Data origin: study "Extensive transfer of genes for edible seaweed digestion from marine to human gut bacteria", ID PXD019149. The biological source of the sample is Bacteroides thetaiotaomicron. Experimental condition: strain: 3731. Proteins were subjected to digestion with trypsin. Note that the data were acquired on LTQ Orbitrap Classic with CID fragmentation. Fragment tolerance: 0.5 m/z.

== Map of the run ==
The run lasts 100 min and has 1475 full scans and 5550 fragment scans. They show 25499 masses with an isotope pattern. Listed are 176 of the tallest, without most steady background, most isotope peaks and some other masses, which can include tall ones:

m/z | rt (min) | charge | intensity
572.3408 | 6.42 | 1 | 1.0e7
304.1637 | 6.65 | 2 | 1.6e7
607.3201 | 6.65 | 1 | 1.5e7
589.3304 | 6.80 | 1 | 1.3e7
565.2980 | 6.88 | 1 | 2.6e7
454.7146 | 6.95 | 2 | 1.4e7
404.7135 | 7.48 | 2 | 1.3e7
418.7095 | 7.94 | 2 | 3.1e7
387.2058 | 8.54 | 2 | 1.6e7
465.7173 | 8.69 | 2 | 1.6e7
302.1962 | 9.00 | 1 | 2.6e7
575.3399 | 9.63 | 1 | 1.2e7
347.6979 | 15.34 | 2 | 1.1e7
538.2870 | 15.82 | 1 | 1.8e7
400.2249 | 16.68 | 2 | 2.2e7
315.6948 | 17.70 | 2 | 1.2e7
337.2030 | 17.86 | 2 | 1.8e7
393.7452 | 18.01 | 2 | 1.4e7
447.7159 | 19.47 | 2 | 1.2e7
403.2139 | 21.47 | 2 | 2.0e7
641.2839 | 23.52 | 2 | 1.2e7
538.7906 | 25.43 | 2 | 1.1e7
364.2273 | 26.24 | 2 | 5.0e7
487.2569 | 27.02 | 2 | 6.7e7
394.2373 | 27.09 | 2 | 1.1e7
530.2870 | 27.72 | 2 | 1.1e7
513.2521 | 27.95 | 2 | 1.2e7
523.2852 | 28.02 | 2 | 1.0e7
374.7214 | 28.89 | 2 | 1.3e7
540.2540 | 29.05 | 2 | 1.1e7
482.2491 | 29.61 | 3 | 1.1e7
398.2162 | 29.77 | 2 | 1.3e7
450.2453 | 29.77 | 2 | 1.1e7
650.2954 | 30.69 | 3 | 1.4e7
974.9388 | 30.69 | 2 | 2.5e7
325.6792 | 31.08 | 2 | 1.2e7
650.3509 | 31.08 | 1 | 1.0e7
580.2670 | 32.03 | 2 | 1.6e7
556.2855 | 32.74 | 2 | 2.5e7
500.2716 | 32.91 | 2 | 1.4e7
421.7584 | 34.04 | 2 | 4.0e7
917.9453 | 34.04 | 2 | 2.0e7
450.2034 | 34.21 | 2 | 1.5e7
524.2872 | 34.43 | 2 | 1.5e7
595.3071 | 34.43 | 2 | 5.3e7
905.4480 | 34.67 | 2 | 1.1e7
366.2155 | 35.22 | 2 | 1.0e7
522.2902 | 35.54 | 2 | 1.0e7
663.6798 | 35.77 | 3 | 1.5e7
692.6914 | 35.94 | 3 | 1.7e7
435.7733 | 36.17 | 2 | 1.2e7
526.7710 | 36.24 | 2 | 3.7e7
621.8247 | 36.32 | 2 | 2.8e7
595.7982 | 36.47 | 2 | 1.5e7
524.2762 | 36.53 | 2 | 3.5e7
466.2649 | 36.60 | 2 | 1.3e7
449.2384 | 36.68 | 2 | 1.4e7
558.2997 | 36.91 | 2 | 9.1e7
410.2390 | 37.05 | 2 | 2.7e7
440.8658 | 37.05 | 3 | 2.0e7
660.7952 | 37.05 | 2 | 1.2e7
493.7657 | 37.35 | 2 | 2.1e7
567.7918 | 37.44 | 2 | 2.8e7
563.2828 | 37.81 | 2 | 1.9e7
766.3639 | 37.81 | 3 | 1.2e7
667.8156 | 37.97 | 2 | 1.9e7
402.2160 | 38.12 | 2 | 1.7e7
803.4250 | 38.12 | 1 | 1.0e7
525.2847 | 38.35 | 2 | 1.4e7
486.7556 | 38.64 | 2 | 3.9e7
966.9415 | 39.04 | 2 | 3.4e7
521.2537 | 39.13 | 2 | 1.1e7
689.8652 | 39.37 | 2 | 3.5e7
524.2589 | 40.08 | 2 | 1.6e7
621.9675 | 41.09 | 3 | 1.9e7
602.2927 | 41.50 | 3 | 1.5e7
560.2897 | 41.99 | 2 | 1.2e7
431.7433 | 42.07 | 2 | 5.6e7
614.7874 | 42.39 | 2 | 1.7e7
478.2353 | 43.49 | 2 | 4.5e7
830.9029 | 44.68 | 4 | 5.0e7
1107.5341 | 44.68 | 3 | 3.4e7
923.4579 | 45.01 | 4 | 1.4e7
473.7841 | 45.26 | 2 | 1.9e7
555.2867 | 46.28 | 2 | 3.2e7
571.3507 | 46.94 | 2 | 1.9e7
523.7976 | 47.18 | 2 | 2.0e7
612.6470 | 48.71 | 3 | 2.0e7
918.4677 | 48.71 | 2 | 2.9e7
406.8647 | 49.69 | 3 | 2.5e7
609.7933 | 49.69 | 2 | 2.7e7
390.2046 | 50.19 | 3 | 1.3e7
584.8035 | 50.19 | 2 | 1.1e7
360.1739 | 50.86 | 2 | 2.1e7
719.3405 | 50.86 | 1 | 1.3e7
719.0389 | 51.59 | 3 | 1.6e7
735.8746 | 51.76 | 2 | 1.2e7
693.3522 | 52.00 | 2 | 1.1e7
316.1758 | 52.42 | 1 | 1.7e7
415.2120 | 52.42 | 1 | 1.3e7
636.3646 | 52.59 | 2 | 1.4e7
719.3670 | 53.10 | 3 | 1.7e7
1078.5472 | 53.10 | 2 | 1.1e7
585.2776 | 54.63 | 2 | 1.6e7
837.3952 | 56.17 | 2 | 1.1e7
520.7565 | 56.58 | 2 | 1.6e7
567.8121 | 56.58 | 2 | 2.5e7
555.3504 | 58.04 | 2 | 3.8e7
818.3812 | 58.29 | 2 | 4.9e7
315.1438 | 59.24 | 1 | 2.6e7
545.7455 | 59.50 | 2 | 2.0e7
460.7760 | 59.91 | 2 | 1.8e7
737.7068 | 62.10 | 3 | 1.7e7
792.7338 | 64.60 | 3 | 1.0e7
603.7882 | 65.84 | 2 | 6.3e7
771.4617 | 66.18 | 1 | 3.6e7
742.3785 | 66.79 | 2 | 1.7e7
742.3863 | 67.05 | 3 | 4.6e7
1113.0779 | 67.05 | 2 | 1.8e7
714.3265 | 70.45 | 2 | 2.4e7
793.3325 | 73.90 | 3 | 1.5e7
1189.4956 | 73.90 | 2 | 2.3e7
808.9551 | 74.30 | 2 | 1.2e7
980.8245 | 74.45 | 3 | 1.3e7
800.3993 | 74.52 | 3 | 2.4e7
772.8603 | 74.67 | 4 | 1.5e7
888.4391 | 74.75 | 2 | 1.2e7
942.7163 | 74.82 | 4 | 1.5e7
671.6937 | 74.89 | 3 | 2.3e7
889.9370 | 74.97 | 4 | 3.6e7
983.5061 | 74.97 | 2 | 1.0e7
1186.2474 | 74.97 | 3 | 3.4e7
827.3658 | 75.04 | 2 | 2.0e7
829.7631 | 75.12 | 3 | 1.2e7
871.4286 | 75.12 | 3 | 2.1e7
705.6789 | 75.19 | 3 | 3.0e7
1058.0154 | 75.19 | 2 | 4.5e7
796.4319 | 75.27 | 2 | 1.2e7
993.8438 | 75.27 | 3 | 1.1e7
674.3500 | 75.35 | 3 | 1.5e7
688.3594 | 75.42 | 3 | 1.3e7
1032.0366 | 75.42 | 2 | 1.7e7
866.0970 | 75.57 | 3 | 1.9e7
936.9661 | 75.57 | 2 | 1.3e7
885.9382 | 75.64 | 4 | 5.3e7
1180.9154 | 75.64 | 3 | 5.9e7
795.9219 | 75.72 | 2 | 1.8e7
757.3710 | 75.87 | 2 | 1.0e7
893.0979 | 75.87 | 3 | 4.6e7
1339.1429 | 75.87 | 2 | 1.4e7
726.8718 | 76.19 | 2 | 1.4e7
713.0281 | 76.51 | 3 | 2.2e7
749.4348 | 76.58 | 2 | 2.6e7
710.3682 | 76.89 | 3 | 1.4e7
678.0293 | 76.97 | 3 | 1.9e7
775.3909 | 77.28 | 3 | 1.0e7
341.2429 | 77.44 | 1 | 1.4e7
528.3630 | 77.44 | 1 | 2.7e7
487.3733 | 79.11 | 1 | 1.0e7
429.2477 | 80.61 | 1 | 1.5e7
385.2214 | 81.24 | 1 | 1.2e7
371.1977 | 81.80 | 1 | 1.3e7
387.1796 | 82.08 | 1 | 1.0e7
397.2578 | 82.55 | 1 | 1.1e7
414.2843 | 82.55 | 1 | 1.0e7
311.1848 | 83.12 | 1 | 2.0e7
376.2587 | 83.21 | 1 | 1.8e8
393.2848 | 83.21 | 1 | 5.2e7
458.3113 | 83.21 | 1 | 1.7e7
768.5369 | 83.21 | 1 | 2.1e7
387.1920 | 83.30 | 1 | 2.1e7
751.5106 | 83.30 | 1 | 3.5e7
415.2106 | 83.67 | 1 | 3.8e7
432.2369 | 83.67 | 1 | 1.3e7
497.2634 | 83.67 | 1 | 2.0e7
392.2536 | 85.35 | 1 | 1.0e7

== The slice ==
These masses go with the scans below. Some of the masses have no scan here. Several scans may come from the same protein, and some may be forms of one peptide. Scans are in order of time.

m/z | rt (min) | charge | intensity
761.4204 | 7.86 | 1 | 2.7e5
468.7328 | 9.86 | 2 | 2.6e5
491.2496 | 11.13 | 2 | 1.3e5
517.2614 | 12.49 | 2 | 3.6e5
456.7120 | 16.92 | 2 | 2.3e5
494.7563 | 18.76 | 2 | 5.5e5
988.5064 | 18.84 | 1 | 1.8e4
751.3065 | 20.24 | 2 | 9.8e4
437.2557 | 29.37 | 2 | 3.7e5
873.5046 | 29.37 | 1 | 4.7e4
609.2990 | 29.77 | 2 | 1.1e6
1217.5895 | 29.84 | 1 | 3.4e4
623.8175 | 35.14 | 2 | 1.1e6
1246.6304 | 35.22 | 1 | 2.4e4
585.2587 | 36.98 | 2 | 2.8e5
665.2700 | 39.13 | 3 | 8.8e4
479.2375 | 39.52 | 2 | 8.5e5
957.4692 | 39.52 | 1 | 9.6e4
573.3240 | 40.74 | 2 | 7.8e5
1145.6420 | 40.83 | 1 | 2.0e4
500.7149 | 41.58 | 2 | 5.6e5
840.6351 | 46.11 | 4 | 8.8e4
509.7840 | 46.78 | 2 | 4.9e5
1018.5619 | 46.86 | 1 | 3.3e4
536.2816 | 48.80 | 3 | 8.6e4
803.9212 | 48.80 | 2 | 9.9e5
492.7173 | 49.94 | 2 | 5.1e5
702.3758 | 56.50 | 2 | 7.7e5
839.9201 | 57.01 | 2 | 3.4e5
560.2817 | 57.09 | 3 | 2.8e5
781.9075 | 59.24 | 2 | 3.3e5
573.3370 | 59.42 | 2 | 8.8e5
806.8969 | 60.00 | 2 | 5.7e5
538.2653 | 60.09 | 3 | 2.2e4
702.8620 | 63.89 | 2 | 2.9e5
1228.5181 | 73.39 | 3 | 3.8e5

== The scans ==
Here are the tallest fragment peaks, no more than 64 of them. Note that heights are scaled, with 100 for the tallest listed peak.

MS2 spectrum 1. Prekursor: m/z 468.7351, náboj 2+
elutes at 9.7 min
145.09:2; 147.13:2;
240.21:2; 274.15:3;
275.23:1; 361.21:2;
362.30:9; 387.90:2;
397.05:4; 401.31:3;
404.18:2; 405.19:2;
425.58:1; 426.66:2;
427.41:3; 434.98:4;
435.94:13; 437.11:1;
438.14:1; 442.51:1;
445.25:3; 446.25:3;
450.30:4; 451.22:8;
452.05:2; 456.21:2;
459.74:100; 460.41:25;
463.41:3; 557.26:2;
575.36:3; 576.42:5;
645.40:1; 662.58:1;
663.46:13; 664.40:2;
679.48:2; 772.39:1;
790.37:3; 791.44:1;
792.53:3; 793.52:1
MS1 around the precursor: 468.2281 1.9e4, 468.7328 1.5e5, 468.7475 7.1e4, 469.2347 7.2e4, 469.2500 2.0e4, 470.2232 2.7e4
Annotation:
ion	m/z
b3	274.15
b4	361.21
y3	362.30
y4-H2O	445.25
b5-H2O	456.21
parent-H2O 2+	459.74
y4	463.41
b6-H2O	557.26
b6	575.36
y5	576.42
y6	663.46
y6 M+1	664.40
b8	790.37
b8 M+1	791.44
y7	792.53
y7 M+1	793.52
Possible identities:
1. SGESLTSQK - 0.99

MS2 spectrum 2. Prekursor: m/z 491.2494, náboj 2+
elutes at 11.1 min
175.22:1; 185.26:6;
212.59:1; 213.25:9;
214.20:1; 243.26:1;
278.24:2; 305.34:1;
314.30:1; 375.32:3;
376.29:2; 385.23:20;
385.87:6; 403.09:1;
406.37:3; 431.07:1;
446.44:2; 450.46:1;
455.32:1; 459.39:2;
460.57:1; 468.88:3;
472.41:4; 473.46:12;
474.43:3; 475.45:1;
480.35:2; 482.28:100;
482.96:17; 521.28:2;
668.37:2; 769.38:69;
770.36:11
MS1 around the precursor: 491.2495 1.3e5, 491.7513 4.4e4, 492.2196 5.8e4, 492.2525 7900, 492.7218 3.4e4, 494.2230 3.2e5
Annotation:
ion	m/z
a2	185.26
b2	213.25
y7 2+	385.23
y4	406.37
parent-H2O 2+	482.28
y5	521.28
y7	769.38
y7 M+1	770.36
Possible identities:
1. LVTM[+15.9949]DTSAK - 0.99

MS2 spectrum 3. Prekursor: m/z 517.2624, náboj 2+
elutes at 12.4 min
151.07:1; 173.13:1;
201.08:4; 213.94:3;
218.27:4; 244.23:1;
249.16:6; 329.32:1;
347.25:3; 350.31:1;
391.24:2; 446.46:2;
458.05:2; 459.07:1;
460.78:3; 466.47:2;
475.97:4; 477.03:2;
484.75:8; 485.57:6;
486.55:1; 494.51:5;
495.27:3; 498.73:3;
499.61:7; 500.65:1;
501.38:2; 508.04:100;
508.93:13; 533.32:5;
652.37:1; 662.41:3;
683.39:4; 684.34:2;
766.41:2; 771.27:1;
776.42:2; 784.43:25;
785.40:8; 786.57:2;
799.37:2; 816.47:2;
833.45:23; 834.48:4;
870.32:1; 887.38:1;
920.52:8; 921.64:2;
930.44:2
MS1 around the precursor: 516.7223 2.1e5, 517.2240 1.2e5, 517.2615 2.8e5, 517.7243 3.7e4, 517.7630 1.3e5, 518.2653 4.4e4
Annotation:
ion	m/z
y2	218.27
y3	347.25
y9 2+	460.78
parent-H2O 2+	508.04
y5	533.32
y6	662.41
b8-NH3	799.37
y8	833.45
y8 M+1	834.48
y9	920.52
y9 M+1	921.64
Possible identities:
1. LSGNESVEAK - 0.99

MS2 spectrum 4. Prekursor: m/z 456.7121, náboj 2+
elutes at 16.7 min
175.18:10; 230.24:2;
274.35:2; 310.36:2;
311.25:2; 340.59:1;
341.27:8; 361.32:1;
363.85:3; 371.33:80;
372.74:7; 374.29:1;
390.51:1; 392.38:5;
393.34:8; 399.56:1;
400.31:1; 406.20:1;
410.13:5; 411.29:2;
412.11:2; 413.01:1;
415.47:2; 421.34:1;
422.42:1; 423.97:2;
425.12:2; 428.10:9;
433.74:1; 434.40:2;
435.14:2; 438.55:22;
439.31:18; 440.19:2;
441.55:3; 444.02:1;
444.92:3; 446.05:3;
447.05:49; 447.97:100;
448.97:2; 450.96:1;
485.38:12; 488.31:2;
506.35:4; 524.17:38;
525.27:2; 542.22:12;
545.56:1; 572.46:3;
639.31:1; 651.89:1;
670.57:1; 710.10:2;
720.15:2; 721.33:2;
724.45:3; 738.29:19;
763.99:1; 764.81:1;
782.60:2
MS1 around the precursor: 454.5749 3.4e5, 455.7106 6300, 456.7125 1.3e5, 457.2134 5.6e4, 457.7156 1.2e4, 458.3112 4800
Annotation: no assignments
Possible identities: no reliable match

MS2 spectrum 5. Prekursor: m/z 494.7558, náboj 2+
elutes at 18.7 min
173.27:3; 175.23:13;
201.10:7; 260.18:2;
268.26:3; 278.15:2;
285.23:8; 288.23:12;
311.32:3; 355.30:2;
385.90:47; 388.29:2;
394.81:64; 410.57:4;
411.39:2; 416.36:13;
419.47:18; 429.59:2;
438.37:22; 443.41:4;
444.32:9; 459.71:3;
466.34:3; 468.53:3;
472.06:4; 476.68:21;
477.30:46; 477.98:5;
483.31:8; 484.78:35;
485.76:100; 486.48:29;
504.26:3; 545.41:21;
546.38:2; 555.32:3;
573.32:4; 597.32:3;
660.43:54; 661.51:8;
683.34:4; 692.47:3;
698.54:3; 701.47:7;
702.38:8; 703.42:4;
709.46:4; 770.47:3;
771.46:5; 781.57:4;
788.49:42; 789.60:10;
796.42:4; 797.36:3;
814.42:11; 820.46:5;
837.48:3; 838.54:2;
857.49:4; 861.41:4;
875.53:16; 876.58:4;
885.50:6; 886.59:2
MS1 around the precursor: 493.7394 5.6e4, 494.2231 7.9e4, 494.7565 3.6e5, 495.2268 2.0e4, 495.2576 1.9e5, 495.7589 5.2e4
Annotation:
ion	m/z
a2	173.27
y1	175.23
y2	288.23
b3-H2O	311.32
y6-H2O 2+	385.90
y6 2+	394.81
y3	416.36
y7 2+	438.37
b4	444.32
parent-H2O 2+	485.76
y4	545.41
y4 M+1	546.38
b5-H2O	555.32
b5	573.32
y5	660.43
y5 M+1	661.51
b6-H2O	683.34
b6	701.47
y6-H2O	770.47
y6-NH3	771.46
y6	788.49
y6 M+1	789.60
b7-H2O	796.42
b7	814.42
y7-H2O	857.49
y7	875.53
y7 M+1	876.58
Possible identities:
1. LSQDEQIR - 0.99

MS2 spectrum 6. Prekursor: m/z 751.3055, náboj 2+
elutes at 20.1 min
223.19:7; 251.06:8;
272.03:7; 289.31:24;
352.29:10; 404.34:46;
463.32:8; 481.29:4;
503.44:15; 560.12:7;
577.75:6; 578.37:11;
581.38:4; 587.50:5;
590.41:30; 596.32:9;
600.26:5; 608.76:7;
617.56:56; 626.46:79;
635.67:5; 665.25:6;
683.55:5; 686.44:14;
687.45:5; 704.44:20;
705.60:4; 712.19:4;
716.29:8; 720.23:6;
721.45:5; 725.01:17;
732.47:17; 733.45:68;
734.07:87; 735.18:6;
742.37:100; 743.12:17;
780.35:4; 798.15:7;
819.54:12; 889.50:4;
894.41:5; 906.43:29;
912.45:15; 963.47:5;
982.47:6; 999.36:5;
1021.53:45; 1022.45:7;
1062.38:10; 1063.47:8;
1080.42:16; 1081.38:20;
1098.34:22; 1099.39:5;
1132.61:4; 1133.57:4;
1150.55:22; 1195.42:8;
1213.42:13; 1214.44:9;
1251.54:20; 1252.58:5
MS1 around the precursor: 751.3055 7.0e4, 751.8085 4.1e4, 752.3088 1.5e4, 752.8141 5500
Annotation:
ion	m/z
a2	223.19
b2	251.06
y2	289.31
b3	352.29
y3	404.34
b4-H2O	463.32
b4	481.29
y4	503.44
b5-H2O	578.37
y5	590.41
b5	596.32
y11-H2O 2+	617.56
y11 2+	626.46
b6-H2O	665.25
y6-H2O	686.44
y6	704.44
y6 M+1	705.60
parent-H2O 2+	742.37
b7-H2O	780.35
y7	819.54
y8-NH3	889.50
b8-H2O	894.41
y8	906.43
b8	912.45
b9-NH3	982.47
b9	999.36
y9	1021.53
y9 M+1	1022.45
b10-H2O	1080.42
y10-H2O	1132.61
y10	1150.55
b11	1213.42
b11 M+1	1214.44
y11	1251.54
y11 M+1	1252.58
Possible identities:
1. SYTEDSDNSVDNR - 0.99

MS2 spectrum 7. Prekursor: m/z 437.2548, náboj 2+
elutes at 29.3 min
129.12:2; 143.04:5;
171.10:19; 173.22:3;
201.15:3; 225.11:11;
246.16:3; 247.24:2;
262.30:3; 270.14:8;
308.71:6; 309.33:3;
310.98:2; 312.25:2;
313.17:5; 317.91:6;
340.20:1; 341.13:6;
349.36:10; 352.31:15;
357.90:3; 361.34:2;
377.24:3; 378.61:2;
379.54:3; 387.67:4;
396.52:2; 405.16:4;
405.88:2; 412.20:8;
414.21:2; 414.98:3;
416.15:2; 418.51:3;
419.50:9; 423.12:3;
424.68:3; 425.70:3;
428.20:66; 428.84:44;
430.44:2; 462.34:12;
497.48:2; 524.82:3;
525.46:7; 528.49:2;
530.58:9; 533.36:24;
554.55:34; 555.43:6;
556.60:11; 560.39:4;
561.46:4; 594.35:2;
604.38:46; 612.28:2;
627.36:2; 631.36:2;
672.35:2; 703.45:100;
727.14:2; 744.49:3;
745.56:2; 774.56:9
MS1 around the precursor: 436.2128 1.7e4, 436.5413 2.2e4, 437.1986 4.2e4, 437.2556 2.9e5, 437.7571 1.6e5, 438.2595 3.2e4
Annotation:
ion	m/z
y1-H2O	129.12
a2	143.04
b2	171.10
y2	262.30
b3	270.14
b4	341.13
y3	349.36
y7 2+	352.31
b5	412.20
parent-H2O 2+	428.20
y4	462.34
b6	525.46
y5	533.36
y6	604.38
b7	612.28
y7	703.45
y8	774.56
Possible identities:
1. VAVAALSDK - 0.99

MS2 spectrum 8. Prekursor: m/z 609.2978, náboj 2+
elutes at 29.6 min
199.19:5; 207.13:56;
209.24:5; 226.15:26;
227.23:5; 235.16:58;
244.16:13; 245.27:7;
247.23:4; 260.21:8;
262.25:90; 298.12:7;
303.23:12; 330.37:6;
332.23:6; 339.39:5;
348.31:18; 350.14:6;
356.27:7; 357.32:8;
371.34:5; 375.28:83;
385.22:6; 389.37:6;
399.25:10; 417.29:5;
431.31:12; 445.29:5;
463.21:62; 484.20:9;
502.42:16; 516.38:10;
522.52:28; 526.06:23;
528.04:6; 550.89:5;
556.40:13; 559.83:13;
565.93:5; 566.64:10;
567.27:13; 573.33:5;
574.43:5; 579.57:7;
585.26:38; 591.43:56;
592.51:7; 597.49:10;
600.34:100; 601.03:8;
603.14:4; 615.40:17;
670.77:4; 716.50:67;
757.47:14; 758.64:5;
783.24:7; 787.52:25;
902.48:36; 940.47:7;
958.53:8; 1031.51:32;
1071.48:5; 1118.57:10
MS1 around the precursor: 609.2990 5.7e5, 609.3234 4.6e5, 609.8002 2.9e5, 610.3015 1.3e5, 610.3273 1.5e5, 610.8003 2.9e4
Annotation:
ion	m/z
y2	260.21
y3-H2O	371.34
y3	389.37
b4	431.31
b5-H2O	484.20
b5	502.42
y9 2+	516.38
y10 2+	559.83
b6-H2O	585.26
y5-H2O	597.49
parent-H2O 2+	600.34
y5	615.40
y6	716.50
y7	787.52
y8	902.48
b9-H2O	940.47
b9	958.53
y9	1031.51
b10	1071.48
y10	1118.57
Possible identities:
1. VSEDATPEELK - 0.99

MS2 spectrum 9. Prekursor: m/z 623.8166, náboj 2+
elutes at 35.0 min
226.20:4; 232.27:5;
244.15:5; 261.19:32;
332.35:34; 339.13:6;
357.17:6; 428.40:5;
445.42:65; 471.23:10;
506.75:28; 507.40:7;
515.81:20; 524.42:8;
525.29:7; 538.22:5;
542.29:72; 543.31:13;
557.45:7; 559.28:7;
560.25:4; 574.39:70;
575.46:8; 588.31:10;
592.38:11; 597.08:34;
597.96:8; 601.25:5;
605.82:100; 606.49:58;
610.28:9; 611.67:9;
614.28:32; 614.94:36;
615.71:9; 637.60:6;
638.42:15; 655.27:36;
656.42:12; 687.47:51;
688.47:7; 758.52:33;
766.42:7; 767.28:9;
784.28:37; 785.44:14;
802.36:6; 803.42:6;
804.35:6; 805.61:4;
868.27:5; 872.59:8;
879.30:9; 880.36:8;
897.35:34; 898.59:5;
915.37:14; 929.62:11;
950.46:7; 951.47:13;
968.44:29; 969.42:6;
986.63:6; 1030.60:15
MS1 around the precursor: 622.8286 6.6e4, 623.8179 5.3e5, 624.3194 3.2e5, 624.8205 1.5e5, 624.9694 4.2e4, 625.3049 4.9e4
Annotation:
ion	m/z
y2-NH3	244.15
y2	261.19
y3	332.35
b4-H2O	357.17
y4	445.42
b5-H2O	471.23
y10 2+	515.81
b6-H2O	542.29
b6	560.25
y5	574.39
y5 M+1	575.46
parent-H2O 2+	614.94
y6	687.47
y6 M+1	688.47
y7	758.52
b8	802.36
y8	872.59
b9	915.37
y9	929.62
b10-H2O	968.44
b10	986.63
y10	1030.60
Possible identities:
1. ESTGNALELANK - 0.99

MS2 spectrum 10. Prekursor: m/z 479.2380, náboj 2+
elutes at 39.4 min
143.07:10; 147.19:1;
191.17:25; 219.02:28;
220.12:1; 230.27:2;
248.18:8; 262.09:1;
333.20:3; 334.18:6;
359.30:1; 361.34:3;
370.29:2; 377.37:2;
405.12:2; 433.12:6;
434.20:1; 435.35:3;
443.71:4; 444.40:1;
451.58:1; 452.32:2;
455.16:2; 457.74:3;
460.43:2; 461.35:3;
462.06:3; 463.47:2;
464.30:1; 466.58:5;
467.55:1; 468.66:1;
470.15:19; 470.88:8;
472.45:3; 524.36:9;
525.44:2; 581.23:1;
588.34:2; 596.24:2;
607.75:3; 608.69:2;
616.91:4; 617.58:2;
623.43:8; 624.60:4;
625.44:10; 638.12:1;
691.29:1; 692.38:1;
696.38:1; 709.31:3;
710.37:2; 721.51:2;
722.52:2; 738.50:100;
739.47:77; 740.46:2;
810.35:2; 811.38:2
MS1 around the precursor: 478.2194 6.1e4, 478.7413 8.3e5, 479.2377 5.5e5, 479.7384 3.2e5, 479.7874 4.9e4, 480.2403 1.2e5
Annotation:
ion	m/z
a2	191.17
b2	219.02
y2	248.18
b3	333.20
y6 2+	370.29
a4	452.32
y4-H2O	460.43
y4-NH3	461.35
parent-H2O 2+	470.15
y5	625.44
b7	811.38
Possible identities:
1. AFNFTETK - 0.99

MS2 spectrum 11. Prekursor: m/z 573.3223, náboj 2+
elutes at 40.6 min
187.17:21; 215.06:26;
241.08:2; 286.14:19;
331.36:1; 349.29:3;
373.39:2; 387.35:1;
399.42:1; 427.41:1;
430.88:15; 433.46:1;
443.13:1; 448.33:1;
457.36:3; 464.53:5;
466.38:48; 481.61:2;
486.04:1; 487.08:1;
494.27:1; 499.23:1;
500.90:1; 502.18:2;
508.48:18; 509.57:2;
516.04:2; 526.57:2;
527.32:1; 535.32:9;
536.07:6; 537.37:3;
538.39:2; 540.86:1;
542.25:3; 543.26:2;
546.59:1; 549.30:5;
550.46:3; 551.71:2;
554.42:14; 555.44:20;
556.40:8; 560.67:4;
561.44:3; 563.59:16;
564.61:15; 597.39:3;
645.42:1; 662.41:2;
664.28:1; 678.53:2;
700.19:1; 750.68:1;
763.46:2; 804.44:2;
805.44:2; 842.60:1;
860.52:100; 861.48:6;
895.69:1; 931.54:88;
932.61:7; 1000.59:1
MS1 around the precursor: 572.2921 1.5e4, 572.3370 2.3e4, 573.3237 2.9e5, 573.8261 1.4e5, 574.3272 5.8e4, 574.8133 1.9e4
Annotation:
ion	m/z
a2	187.17
b2	215.06
b3	286.14
y3	349.29
y8 2+	430.88
y9-H2O 2+	457.36
y9 2+	466.38
y5	549.30
b6	597.39
y8	860.52
y8 M+1	861.48
y9	931.54
y9 M+1	932.61
Possible identities:
1. TLAPTITVSDK - 0.99

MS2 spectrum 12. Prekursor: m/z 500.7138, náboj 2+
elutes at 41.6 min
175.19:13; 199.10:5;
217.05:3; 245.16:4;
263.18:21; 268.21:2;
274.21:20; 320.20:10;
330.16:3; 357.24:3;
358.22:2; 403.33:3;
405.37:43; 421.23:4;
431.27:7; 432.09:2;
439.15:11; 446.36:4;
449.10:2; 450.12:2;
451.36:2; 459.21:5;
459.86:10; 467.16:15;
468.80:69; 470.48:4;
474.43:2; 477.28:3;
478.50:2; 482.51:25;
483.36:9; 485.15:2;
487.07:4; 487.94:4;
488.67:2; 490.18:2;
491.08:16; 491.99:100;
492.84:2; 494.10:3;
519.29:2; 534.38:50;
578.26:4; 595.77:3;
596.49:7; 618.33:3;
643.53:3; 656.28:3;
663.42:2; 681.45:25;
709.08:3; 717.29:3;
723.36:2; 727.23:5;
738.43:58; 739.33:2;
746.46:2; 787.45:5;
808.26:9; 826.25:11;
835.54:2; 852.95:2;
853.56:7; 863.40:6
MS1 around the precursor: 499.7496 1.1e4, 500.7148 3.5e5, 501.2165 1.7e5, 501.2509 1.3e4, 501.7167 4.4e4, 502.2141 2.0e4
Annotation:
ion	m/z
y1	175.19
b2-H2O	245.16
b2	263.18
y2	274.21
b3	320.20
y3	405.37
b4	467.16
parent-H2O 2+	491.99
y4	534.38
b5-H2O	578.26
y5-H2O	663.42
y5	681.45
y6	738.43
y6 M+1	739.33
y7-H2O	835.54
y7	853.56
Possible identities:
1. M[+15.9949]DGFEMVR - 0.99

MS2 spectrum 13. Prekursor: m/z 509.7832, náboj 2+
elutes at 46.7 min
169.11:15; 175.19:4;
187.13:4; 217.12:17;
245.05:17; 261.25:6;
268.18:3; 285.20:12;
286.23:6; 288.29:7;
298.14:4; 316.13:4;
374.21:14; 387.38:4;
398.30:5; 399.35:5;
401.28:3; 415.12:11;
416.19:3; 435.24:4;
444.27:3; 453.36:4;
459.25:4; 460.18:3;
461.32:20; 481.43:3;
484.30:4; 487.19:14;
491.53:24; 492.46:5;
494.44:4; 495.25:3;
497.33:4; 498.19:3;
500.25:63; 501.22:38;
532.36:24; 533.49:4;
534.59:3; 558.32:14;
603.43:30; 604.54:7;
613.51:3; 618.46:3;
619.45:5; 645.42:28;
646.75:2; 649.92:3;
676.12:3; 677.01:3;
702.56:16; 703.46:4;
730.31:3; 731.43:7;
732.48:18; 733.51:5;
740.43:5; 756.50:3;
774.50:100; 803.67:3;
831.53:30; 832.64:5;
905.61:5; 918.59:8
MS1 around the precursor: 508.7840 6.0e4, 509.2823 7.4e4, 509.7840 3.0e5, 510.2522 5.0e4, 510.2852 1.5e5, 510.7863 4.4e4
Annotation:
ion	m/z
a2	217.12
b2	245.05
y2	261.25
b3 or y3	374.21
a4	459.25
y4	461.32
b4	487.19
y5	532.36
y5 M+1	533.49
b5	558.32
y6	645.42
b7-H2O	740.43
y7-H2O	756.50
y7	774.50
y8	905.61
Possible identities:
1. LMELASINK - 0.99

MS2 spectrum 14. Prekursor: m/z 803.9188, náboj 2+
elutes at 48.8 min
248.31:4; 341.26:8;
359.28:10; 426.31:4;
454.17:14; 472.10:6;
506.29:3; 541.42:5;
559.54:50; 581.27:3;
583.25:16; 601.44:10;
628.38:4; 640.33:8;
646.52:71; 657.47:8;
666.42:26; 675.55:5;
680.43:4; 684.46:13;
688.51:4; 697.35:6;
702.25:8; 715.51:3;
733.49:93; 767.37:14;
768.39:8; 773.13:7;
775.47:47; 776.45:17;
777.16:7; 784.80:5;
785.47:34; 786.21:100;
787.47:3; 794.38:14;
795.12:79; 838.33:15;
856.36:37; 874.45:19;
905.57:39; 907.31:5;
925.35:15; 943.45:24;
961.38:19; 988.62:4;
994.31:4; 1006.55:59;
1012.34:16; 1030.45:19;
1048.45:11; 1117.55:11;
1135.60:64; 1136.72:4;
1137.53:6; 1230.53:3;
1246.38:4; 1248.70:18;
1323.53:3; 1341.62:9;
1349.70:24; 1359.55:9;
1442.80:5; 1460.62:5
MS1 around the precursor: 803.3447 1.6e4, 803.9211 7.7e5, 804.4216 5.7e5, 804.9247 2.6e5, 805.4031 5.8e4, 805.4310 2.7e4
Annotation:
ion	m/z
y2	248.31
b3-H2O	341.26
b3	359.28
b4-H2O	454.17
y5-H2O	541.42
y5 or y11-H2O 2+	559.54
b5-H2O	583.25
b5	601.44
y6-H2O	628.38
y6	646.52
y13-H2O 2+	666.42
y13 2+	675.55
b6-H2O	684.46
y7-H2O	715.51
y7	733.49
a7	775.47
b7-H2O	785.47
y8-NH3	787.47
parent-H2O 2+	795.12
b8-H2O	856.36
b8	874.45
y9	905.57
b9-H2O	943.45
b9	961.38
y10-H2O	988.62
y10	1006.55
b10-H2O	1030.45
b10	1048.45
y11-H2O or a11	1117.55
y11	1135.60
y11 M+1	1136.72
y12	1248.70
b13-H2O	1341.62
y13	1349.70
b14-H2O	1442.80
b14	1460.62
Possible identities:
1. WATIETTASSPTLTK - 0.95

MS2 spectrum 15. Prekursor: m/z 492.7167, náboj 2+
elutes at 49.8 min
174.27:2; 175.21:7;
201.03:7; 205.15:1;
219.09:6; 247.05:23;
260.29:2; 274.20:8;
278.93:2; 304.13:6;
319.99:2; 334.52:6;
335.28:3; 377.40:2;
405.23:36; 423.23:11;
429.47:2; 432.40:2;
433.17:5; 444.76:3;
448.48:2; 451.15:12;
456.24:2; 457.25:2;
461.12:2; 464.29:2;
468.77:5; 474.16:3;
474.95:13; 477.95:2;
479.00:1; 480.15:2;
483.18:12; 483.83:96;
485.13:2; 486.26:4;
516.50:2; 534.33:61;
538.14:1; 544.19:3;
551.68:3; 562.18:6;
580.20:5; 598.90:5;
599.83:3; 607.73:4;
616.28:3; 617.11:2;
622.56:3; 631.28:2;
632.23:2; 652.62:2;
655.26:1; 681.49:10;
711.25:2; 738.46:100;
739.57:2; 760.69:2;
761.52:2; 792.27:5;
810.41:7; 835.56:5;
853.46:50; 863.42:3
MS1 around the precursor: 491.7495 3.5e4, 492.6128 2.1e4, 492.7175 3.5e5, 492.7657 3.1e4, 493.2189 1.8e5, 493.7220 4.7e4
Compared with scan 12, this peptide measures about 15.99 Da lighter. The peaks in common include that scan's y1, y2, y3, y4, y5, y6 and y7. Shifted by that mass: that scan's b2 to 247.05, b3 to 304.13, b4 to 451.15.
Annotation:
ion	m/z
y1	175.21
a2	219.09
b2	247.05
y2	274.20
b3	304.13
y3	405.23
a4	423.23
b4-H2O	433.17
b4	451.15
parent-H2O 2+	483.83
y4	534.33
b5-H2O	562.18
b5	580.20
y5	681.49
y6	738.46
y6 M+1	739.57
b7-H2O	792.27
b7	810.41
y7	853.46
Possible identities:
1. MDGFEMVR - 0.99

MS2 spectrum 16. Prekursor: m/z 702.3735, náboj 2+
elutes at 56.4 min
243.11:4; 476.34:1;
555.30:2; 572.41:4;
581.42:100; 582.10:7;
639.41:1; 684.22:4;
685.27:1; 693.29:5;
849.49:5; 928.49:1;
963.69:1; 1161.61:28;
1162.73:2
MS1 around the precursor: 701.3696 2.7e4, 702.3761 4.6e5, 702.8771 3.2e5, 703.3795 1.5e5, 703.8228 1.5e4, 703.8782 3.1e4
Annotation:
ion	m/z
b2	243.11
y4	476.34
b5	555.30
y10-H2O 2+	572.41
y10 2+	581.42
y5	639.41
parent-H2O 2+	693.29
y7	849.49
b8	928.49
y10	1161.61
y10 M+1	1162.73
Possible identities:
1. IEPTNPLYTLDK - 0.90

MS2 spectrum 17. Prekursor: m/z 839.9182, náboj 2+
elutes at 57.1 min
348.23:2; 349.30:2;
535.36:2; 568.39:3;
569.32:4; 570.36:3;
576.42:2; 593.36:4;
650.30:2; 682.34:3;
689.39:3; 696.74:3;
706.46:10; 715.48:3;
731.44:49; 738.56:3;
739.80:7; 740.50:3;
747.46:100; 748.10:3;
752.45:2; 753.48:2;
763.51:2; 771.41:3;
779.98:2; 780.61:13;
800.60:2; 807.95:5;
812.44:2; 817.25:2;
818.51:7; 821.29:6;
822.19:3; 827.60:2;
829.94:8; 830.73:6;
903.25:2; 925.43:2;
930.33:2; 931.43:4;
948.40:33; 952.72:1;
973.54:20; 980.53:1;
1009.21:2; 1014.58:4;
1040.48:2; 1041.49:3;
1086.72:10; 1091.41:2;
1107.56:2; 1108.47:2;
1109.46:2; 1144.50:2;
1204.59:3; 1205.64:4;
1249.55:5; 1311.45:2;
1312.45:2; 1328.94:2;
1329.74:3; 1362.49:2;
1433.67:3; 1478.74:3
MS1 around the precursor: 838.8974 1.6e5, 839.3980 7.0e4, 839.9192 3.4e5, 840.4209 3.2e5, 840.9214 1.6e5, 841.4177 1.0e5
Annotation:
ion	m/z
y5	535.36
b5-NH3	576.42
b5	593.36
b6-NH3	689.39
b6	706.46
y7	731.44
y13 2+	747.46
b7-NH3	818.51
b8-NH3	931.43
b8	948.40
y9	973.54
y10	1086.72
b10	1144.50
b13	1433.67
Possible identities:
1. ANPM[+15.9949]YLELPVM[+15.9949]AAAR - 0.99

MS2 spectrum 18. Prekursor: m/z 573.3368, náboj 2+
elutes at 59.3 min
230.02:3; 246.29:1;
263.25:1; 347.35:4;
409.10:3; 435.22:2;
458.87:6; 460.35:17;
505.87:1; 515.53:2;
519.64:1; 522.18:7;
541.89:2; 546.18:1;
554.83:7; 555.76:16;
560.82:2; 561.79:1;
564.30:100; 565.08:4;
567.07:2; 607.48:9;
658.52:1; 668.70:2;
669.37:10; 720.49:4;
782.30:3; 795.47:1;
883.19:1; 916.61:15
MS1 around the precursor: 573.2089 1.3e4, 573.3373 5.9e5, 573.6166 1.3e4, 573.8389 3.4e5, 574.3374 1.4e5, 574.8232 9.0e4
Annotation:
ion	m/z
b2	230.02
y3	347.35
b4-NH3	409.10
y8 2+	458.87
y4	460.35
b5-NH3	522.18
parent-H2O 2+	564.30
y5	607.48
b6-NH3	669.37
y6	720.49
y8	916.61
Possible identities:
1. QTPVLFLTAR - 0.99

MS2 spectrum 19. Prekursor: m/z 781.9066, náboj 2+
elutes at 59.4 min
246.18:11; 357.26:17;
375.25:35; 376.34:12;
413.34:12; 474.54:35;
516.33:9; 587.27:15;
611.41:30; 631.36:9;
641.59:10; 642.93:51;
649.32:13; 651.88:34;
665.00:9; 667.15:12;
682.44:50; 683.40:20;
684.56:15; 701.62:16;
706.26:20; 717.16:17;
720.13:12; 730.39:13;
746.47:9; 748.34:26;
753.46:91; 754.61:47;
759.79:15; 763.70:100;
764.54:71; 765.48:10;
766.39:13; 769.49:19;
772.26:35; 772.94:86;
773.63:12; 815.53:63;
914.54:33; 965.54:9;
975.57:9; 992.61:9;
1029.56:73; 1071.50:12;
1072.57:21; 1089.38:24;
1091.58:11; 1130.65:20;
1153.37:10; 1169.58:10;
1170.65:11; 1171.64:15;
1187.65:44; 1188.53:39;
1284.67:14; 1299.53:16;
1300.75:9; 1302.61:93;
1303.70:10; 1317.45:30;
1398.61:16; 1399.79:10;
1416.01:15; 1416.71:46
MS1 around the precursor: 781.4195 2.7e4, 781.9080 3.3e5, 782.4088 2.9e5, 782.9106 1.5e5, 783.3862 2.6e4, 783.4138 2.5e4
Annotation:
ion	m/z
y2	246.18
y3-H2O	357.26
y3	375.25
y3 M+1	376.34
b5-H2O	516.33
y5	587.27
b6-H2O	631.36
b6	649.32
y12 2+	651.88
b7-H2O	730.39
b7	748.34
parent-H2O 2+	772.94
y7	815.53
y8	914.54
y9	1029.56
b10-H2O	1071.50
b10-NH3	1072.57
b10	1089.38
y10	1130.65
y11-H2O	1169.58
y11-NH3 or b11-H2O	1170.65
b11-NH3	1171.64
y11	1187.65
y12-H2O	1284.67
b12-H2O	1299.53
y12	1302.61
y12 M+1	1303.70
b13-H2O	1398.61
b13-H2O M+1	1399.79
b13	1416.71
Possible identities:
1. FIDGTDVNNIVEVK - 0.99

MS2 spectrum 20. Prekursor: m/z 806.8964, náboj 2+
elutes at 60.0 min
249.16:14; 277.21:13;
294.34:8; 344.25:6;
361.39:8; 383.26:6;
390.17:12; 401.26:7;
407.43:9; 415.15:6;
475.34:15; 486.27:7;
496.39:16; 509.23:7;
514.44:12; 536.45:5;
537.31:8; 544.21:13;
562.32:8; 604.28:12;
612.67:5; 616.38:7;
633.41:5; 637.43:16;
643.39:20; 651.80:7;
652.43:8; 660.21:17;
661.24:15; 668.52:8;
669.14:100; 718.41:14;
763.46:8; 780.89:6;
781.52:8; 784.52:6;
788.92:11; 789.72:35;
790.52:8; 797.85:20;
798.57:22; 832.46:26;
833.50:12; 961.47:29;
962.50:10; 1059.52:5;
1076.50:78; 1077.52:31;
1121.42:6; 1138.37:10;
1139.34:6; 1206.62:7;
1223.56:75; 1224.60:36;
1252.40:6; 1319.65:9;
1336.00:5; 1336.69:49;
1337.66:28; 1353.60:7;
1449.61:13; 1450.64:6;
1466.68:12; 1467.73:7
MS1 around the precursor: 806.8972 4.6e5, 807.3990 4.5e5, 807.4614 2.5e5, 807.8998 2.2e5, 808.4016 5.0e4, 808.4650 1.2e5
Annotation:
ion	m/z
a2	249.16
b2	277.21
y3-NH3	344.25
y3	361.39
b3	390.17
y4	475.34
a4	509.23
b4	537.31
y5	604.28
b5	652.43
y11 2+	669.14
y6	718.41
b6-H2O	763.46
b6	781.52
parent-H2O 2+	797.85
y7	832.46
y7 M+1	833.50
y8	961.47
y8 M+1	962.50
y9-NH3	1059.52
y9	1076.50
y9 M+1	1077.52
b9-NH3	1121.42
y10-NH3	1206.62
y10	1223.56
y10 M+1	1224.60
y11-NH3	1319.65
y11	1336.69
y11 M+1	1337.66
b11	1353.60
y12 or b12-NH3	1449.61
b12	1466.68
b12 M+1	1467.73
Possible identities:
1. YILFDENNENTLK - 0.99

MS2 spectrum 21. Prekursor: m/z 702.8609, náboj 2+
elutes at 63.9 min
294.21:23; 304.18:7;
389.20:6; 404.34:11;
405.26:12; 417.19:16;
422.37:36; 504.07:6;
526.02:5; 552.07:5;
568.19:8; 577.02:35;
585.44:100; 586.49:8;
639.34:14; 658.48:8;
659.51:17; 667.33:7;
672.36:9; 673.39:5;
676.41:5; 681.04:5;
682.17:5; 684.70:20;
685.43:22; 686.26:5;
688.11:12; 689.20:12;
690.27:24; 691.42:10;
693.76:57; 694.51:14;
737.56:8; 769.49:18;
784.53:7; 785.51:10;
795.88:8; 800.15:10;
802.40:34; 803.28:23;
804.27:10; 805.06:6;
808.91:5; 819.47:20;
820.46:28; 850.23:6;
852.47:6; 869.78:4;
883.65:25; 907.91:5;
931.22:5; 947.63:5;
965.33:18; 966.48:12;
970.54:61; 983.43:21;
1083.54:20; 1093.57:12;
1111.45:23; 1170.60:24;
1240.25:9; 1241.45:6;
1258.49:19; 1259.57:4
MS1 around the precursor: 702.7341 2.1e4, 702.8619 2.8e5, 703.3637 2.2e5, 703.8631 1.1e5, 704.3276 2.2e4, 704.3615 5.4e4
Annotation:
ion	m/z
y2 or a3	294.21
b3-H2O	304.18
y3-H2O	404.34
y3-NH3	405.26
b4-H2O	417.19
y3	422.37
y4-NH3	568.19
y10-H2O 2+	577.02
y4	585.44
y4 M+1	586.49
y11 2+	667.33
b7-NH3	690.27
b7-NH3 M+1	691.42
parent-H2O 2+	693.76
y6	769.49
b8-H2O	802.40
b8	820.46
y7	883.65
y8	970.54
b9	983.43
y9	1083.54
b10-H2O	1093.57
b10	1111.45
y10	1170.60
b11	1258.49
b11 M+1	1259.57
Possible identities:
1. AYSISNALYQFK - 0.99

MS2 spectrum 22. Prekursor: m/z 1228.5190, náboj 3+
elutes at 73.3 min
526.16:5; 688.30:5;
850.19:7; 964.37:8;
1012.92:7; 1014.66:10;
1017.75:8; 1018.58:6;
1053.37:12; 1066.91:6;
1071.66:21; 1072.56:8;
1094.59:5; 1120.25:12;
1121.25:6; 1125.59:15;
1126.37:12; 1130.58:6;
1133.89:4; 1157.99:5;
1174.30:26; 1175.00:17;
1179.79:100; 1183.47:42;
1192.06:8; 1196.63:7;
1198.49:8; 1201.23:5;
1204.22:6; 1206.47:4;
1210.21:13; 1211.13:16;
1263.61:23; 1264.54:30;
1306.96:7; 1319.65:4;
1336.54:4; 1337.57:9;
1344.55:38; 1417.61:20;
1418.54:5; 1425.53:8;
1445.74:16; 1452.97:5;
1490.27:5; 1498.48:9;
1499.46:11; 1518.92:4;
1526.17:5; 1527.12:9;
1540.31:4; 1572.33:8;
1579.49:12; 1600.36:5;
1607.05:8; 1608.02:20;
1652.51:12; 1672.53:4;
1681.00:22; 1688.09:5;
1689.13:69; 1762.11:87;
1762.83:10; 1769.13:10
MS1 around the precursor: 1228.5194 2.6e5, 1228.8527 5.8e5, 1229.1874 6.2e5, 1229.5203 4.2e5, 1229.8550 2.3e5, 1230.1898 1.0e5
Annotation: no assignments
Possible identities: not identified

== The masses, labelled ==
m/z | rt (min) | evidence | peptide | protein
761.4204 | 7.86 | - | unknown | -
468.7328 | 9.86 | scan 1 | SGESLTSQK | NigD-like protein (A0A415M514)
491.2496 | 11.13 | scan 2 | LVTM[+15.9949]DTSAK | PCMD domain-containing protein (A0AA46U918)
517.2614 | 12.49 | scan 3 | LSGNESVEAK | PCMD domain-containing protein (A0AA46U918)
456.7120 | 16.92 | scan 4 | unknown | -
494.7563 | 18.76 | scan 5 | LSQDEQIR | DNA-binding response regulator (A0A415M2E7)
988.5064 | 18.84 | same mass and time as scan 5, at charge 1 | LSQDEQIR | DNA-binding response regulator (A0A415M2E7)
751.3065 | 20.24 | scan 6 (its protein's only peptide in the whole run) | SYTEDSDNSVDNR | a variant or close relative of Helix-turn-helix transcriptional regulator (A0A0P0EZM2) (rests on one peptide)
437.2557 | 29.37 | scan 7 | VAVAALSDK | PCMD domain-containing protein (A0AA46U918)
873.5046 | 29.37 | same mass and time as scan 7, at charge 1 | VAVAALSDK | PCMD domain-containing protein (A0AA46U918)
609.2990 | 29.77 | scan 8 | VSEDATPEELK | PCMD domain-containing protein (A0AA46U918)
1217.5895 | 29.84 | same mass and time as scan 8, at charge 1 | VSEDATPEELK | PCMD domain-containing protein (A0AA46U918)
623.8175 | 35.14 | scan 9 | ESTGNALELANK | S8 family serine peptidase (A0AAQ2PL98)
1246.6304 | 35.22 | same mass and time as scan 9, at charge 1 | ESTGNALELANK | S8 family serine peptidase (A0AAQ2PL98)
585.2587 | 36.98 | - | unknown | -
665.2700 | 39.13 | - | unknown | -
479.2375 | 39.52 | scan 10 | AFNFTETK | DNA-binding response regulator (A0A415M2E7)
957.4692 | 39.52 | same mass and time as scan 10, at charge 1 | AFNFTETK | DNA-binding response regulator (A0A415M2E7)
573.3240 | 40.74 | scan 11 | TLAPTITVSDK | PCMD domain-containing protein (A0AA46U918)
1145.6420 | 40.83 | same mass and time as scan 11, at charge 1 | TLAPTITVSDK | PCMD domain-containing protein (A0AA46U918)
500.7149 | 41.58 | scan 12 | M[+15.9949]DGFEMVR | DNA-binding response regulator (A0A415M2E7)
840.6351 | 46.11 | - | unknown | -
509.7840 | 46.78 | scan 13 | LMELASINK | S8 family serine peptidase (A0AAQ2PL98)
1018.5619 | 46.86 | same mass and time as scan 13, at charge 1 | LMELASINK | S8 family serine peptidase (A0AAQ2PL98)
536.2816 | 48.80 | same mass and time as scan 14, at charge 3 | WATIETTASSPTLTK | S8 family serine peptidase (A0AAQ2PL98)
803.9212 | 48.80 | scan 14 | WATIETTASSPTLTK | S8 family serine peptidase (A0AAQ2PL98)
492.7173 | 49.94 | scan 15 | MDGFEMVR | DNA-binding response regulator (A0A415M2E7)
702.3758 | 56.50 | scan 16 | IEPTNPLYTLDK | NigD-like protein (A0A415M514)
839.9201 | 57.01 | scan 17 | ANPM[+15.9949]YLELPVM[+15.9949]AAAR | Porin family protein (A0A173TQS5)
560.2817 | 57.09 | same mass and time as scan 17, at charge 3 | ANPM[+15.9949]YLELPVM[+15.9949]AAAR | Porin family protein (A0A173TQS5)
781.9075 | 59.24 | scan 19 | FIDGTDVNNIVEVK | PCMD domain-containing protein (A0AA46U918)
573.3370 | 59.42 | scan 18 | QTPVLFLTAR | DNA-binding response regulator (A0A415M2E7)
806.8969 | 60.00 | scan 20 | YILFDENNENTLK | S8 family serine peptidase (A0AAQ2PL98)
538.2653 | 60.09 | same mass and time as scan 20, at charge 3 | YILFDENNENTLK | S8 family serine peptidase (A0AAQ2PL98)
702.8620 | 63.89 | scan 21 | AYSISNALYQFK | NigD-like protein (A0A415M514)
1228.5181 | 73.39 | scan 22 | unknown | -

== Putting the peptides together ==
- Scans 1, 16 and 21: 3 peptides of NigD-like protein (DW011_05125, A0A415M514). These scans cover residues 101-121 and 200-211 of its 251 residues.
- Scans 2, 3, 7, 8, 11 and 19: 6 peptides of PCMD domain-containing protein (KQP59_16795, A0AA46U918). These scans cover residues 159-168, 196-217, 322-330, 386-399 and 433-441 of its 499 residues.
- Scans 5, 10, 12, 15 and 18: 4 peptides of DNA-binding response regulator (DW011_07820, A0A415M2E7). These scans cover residues 62-69, 77-86, 124-131 and 210-217 of its 231 residues.
- Scans 9, 13, 14 and 20: 4 peptides of S8 family serine peptidase (KQP68_21420, A0AAQ2PL98). These scans cover residues 66-78, 114-128, 166-174 and 195-206 of its 601 residues.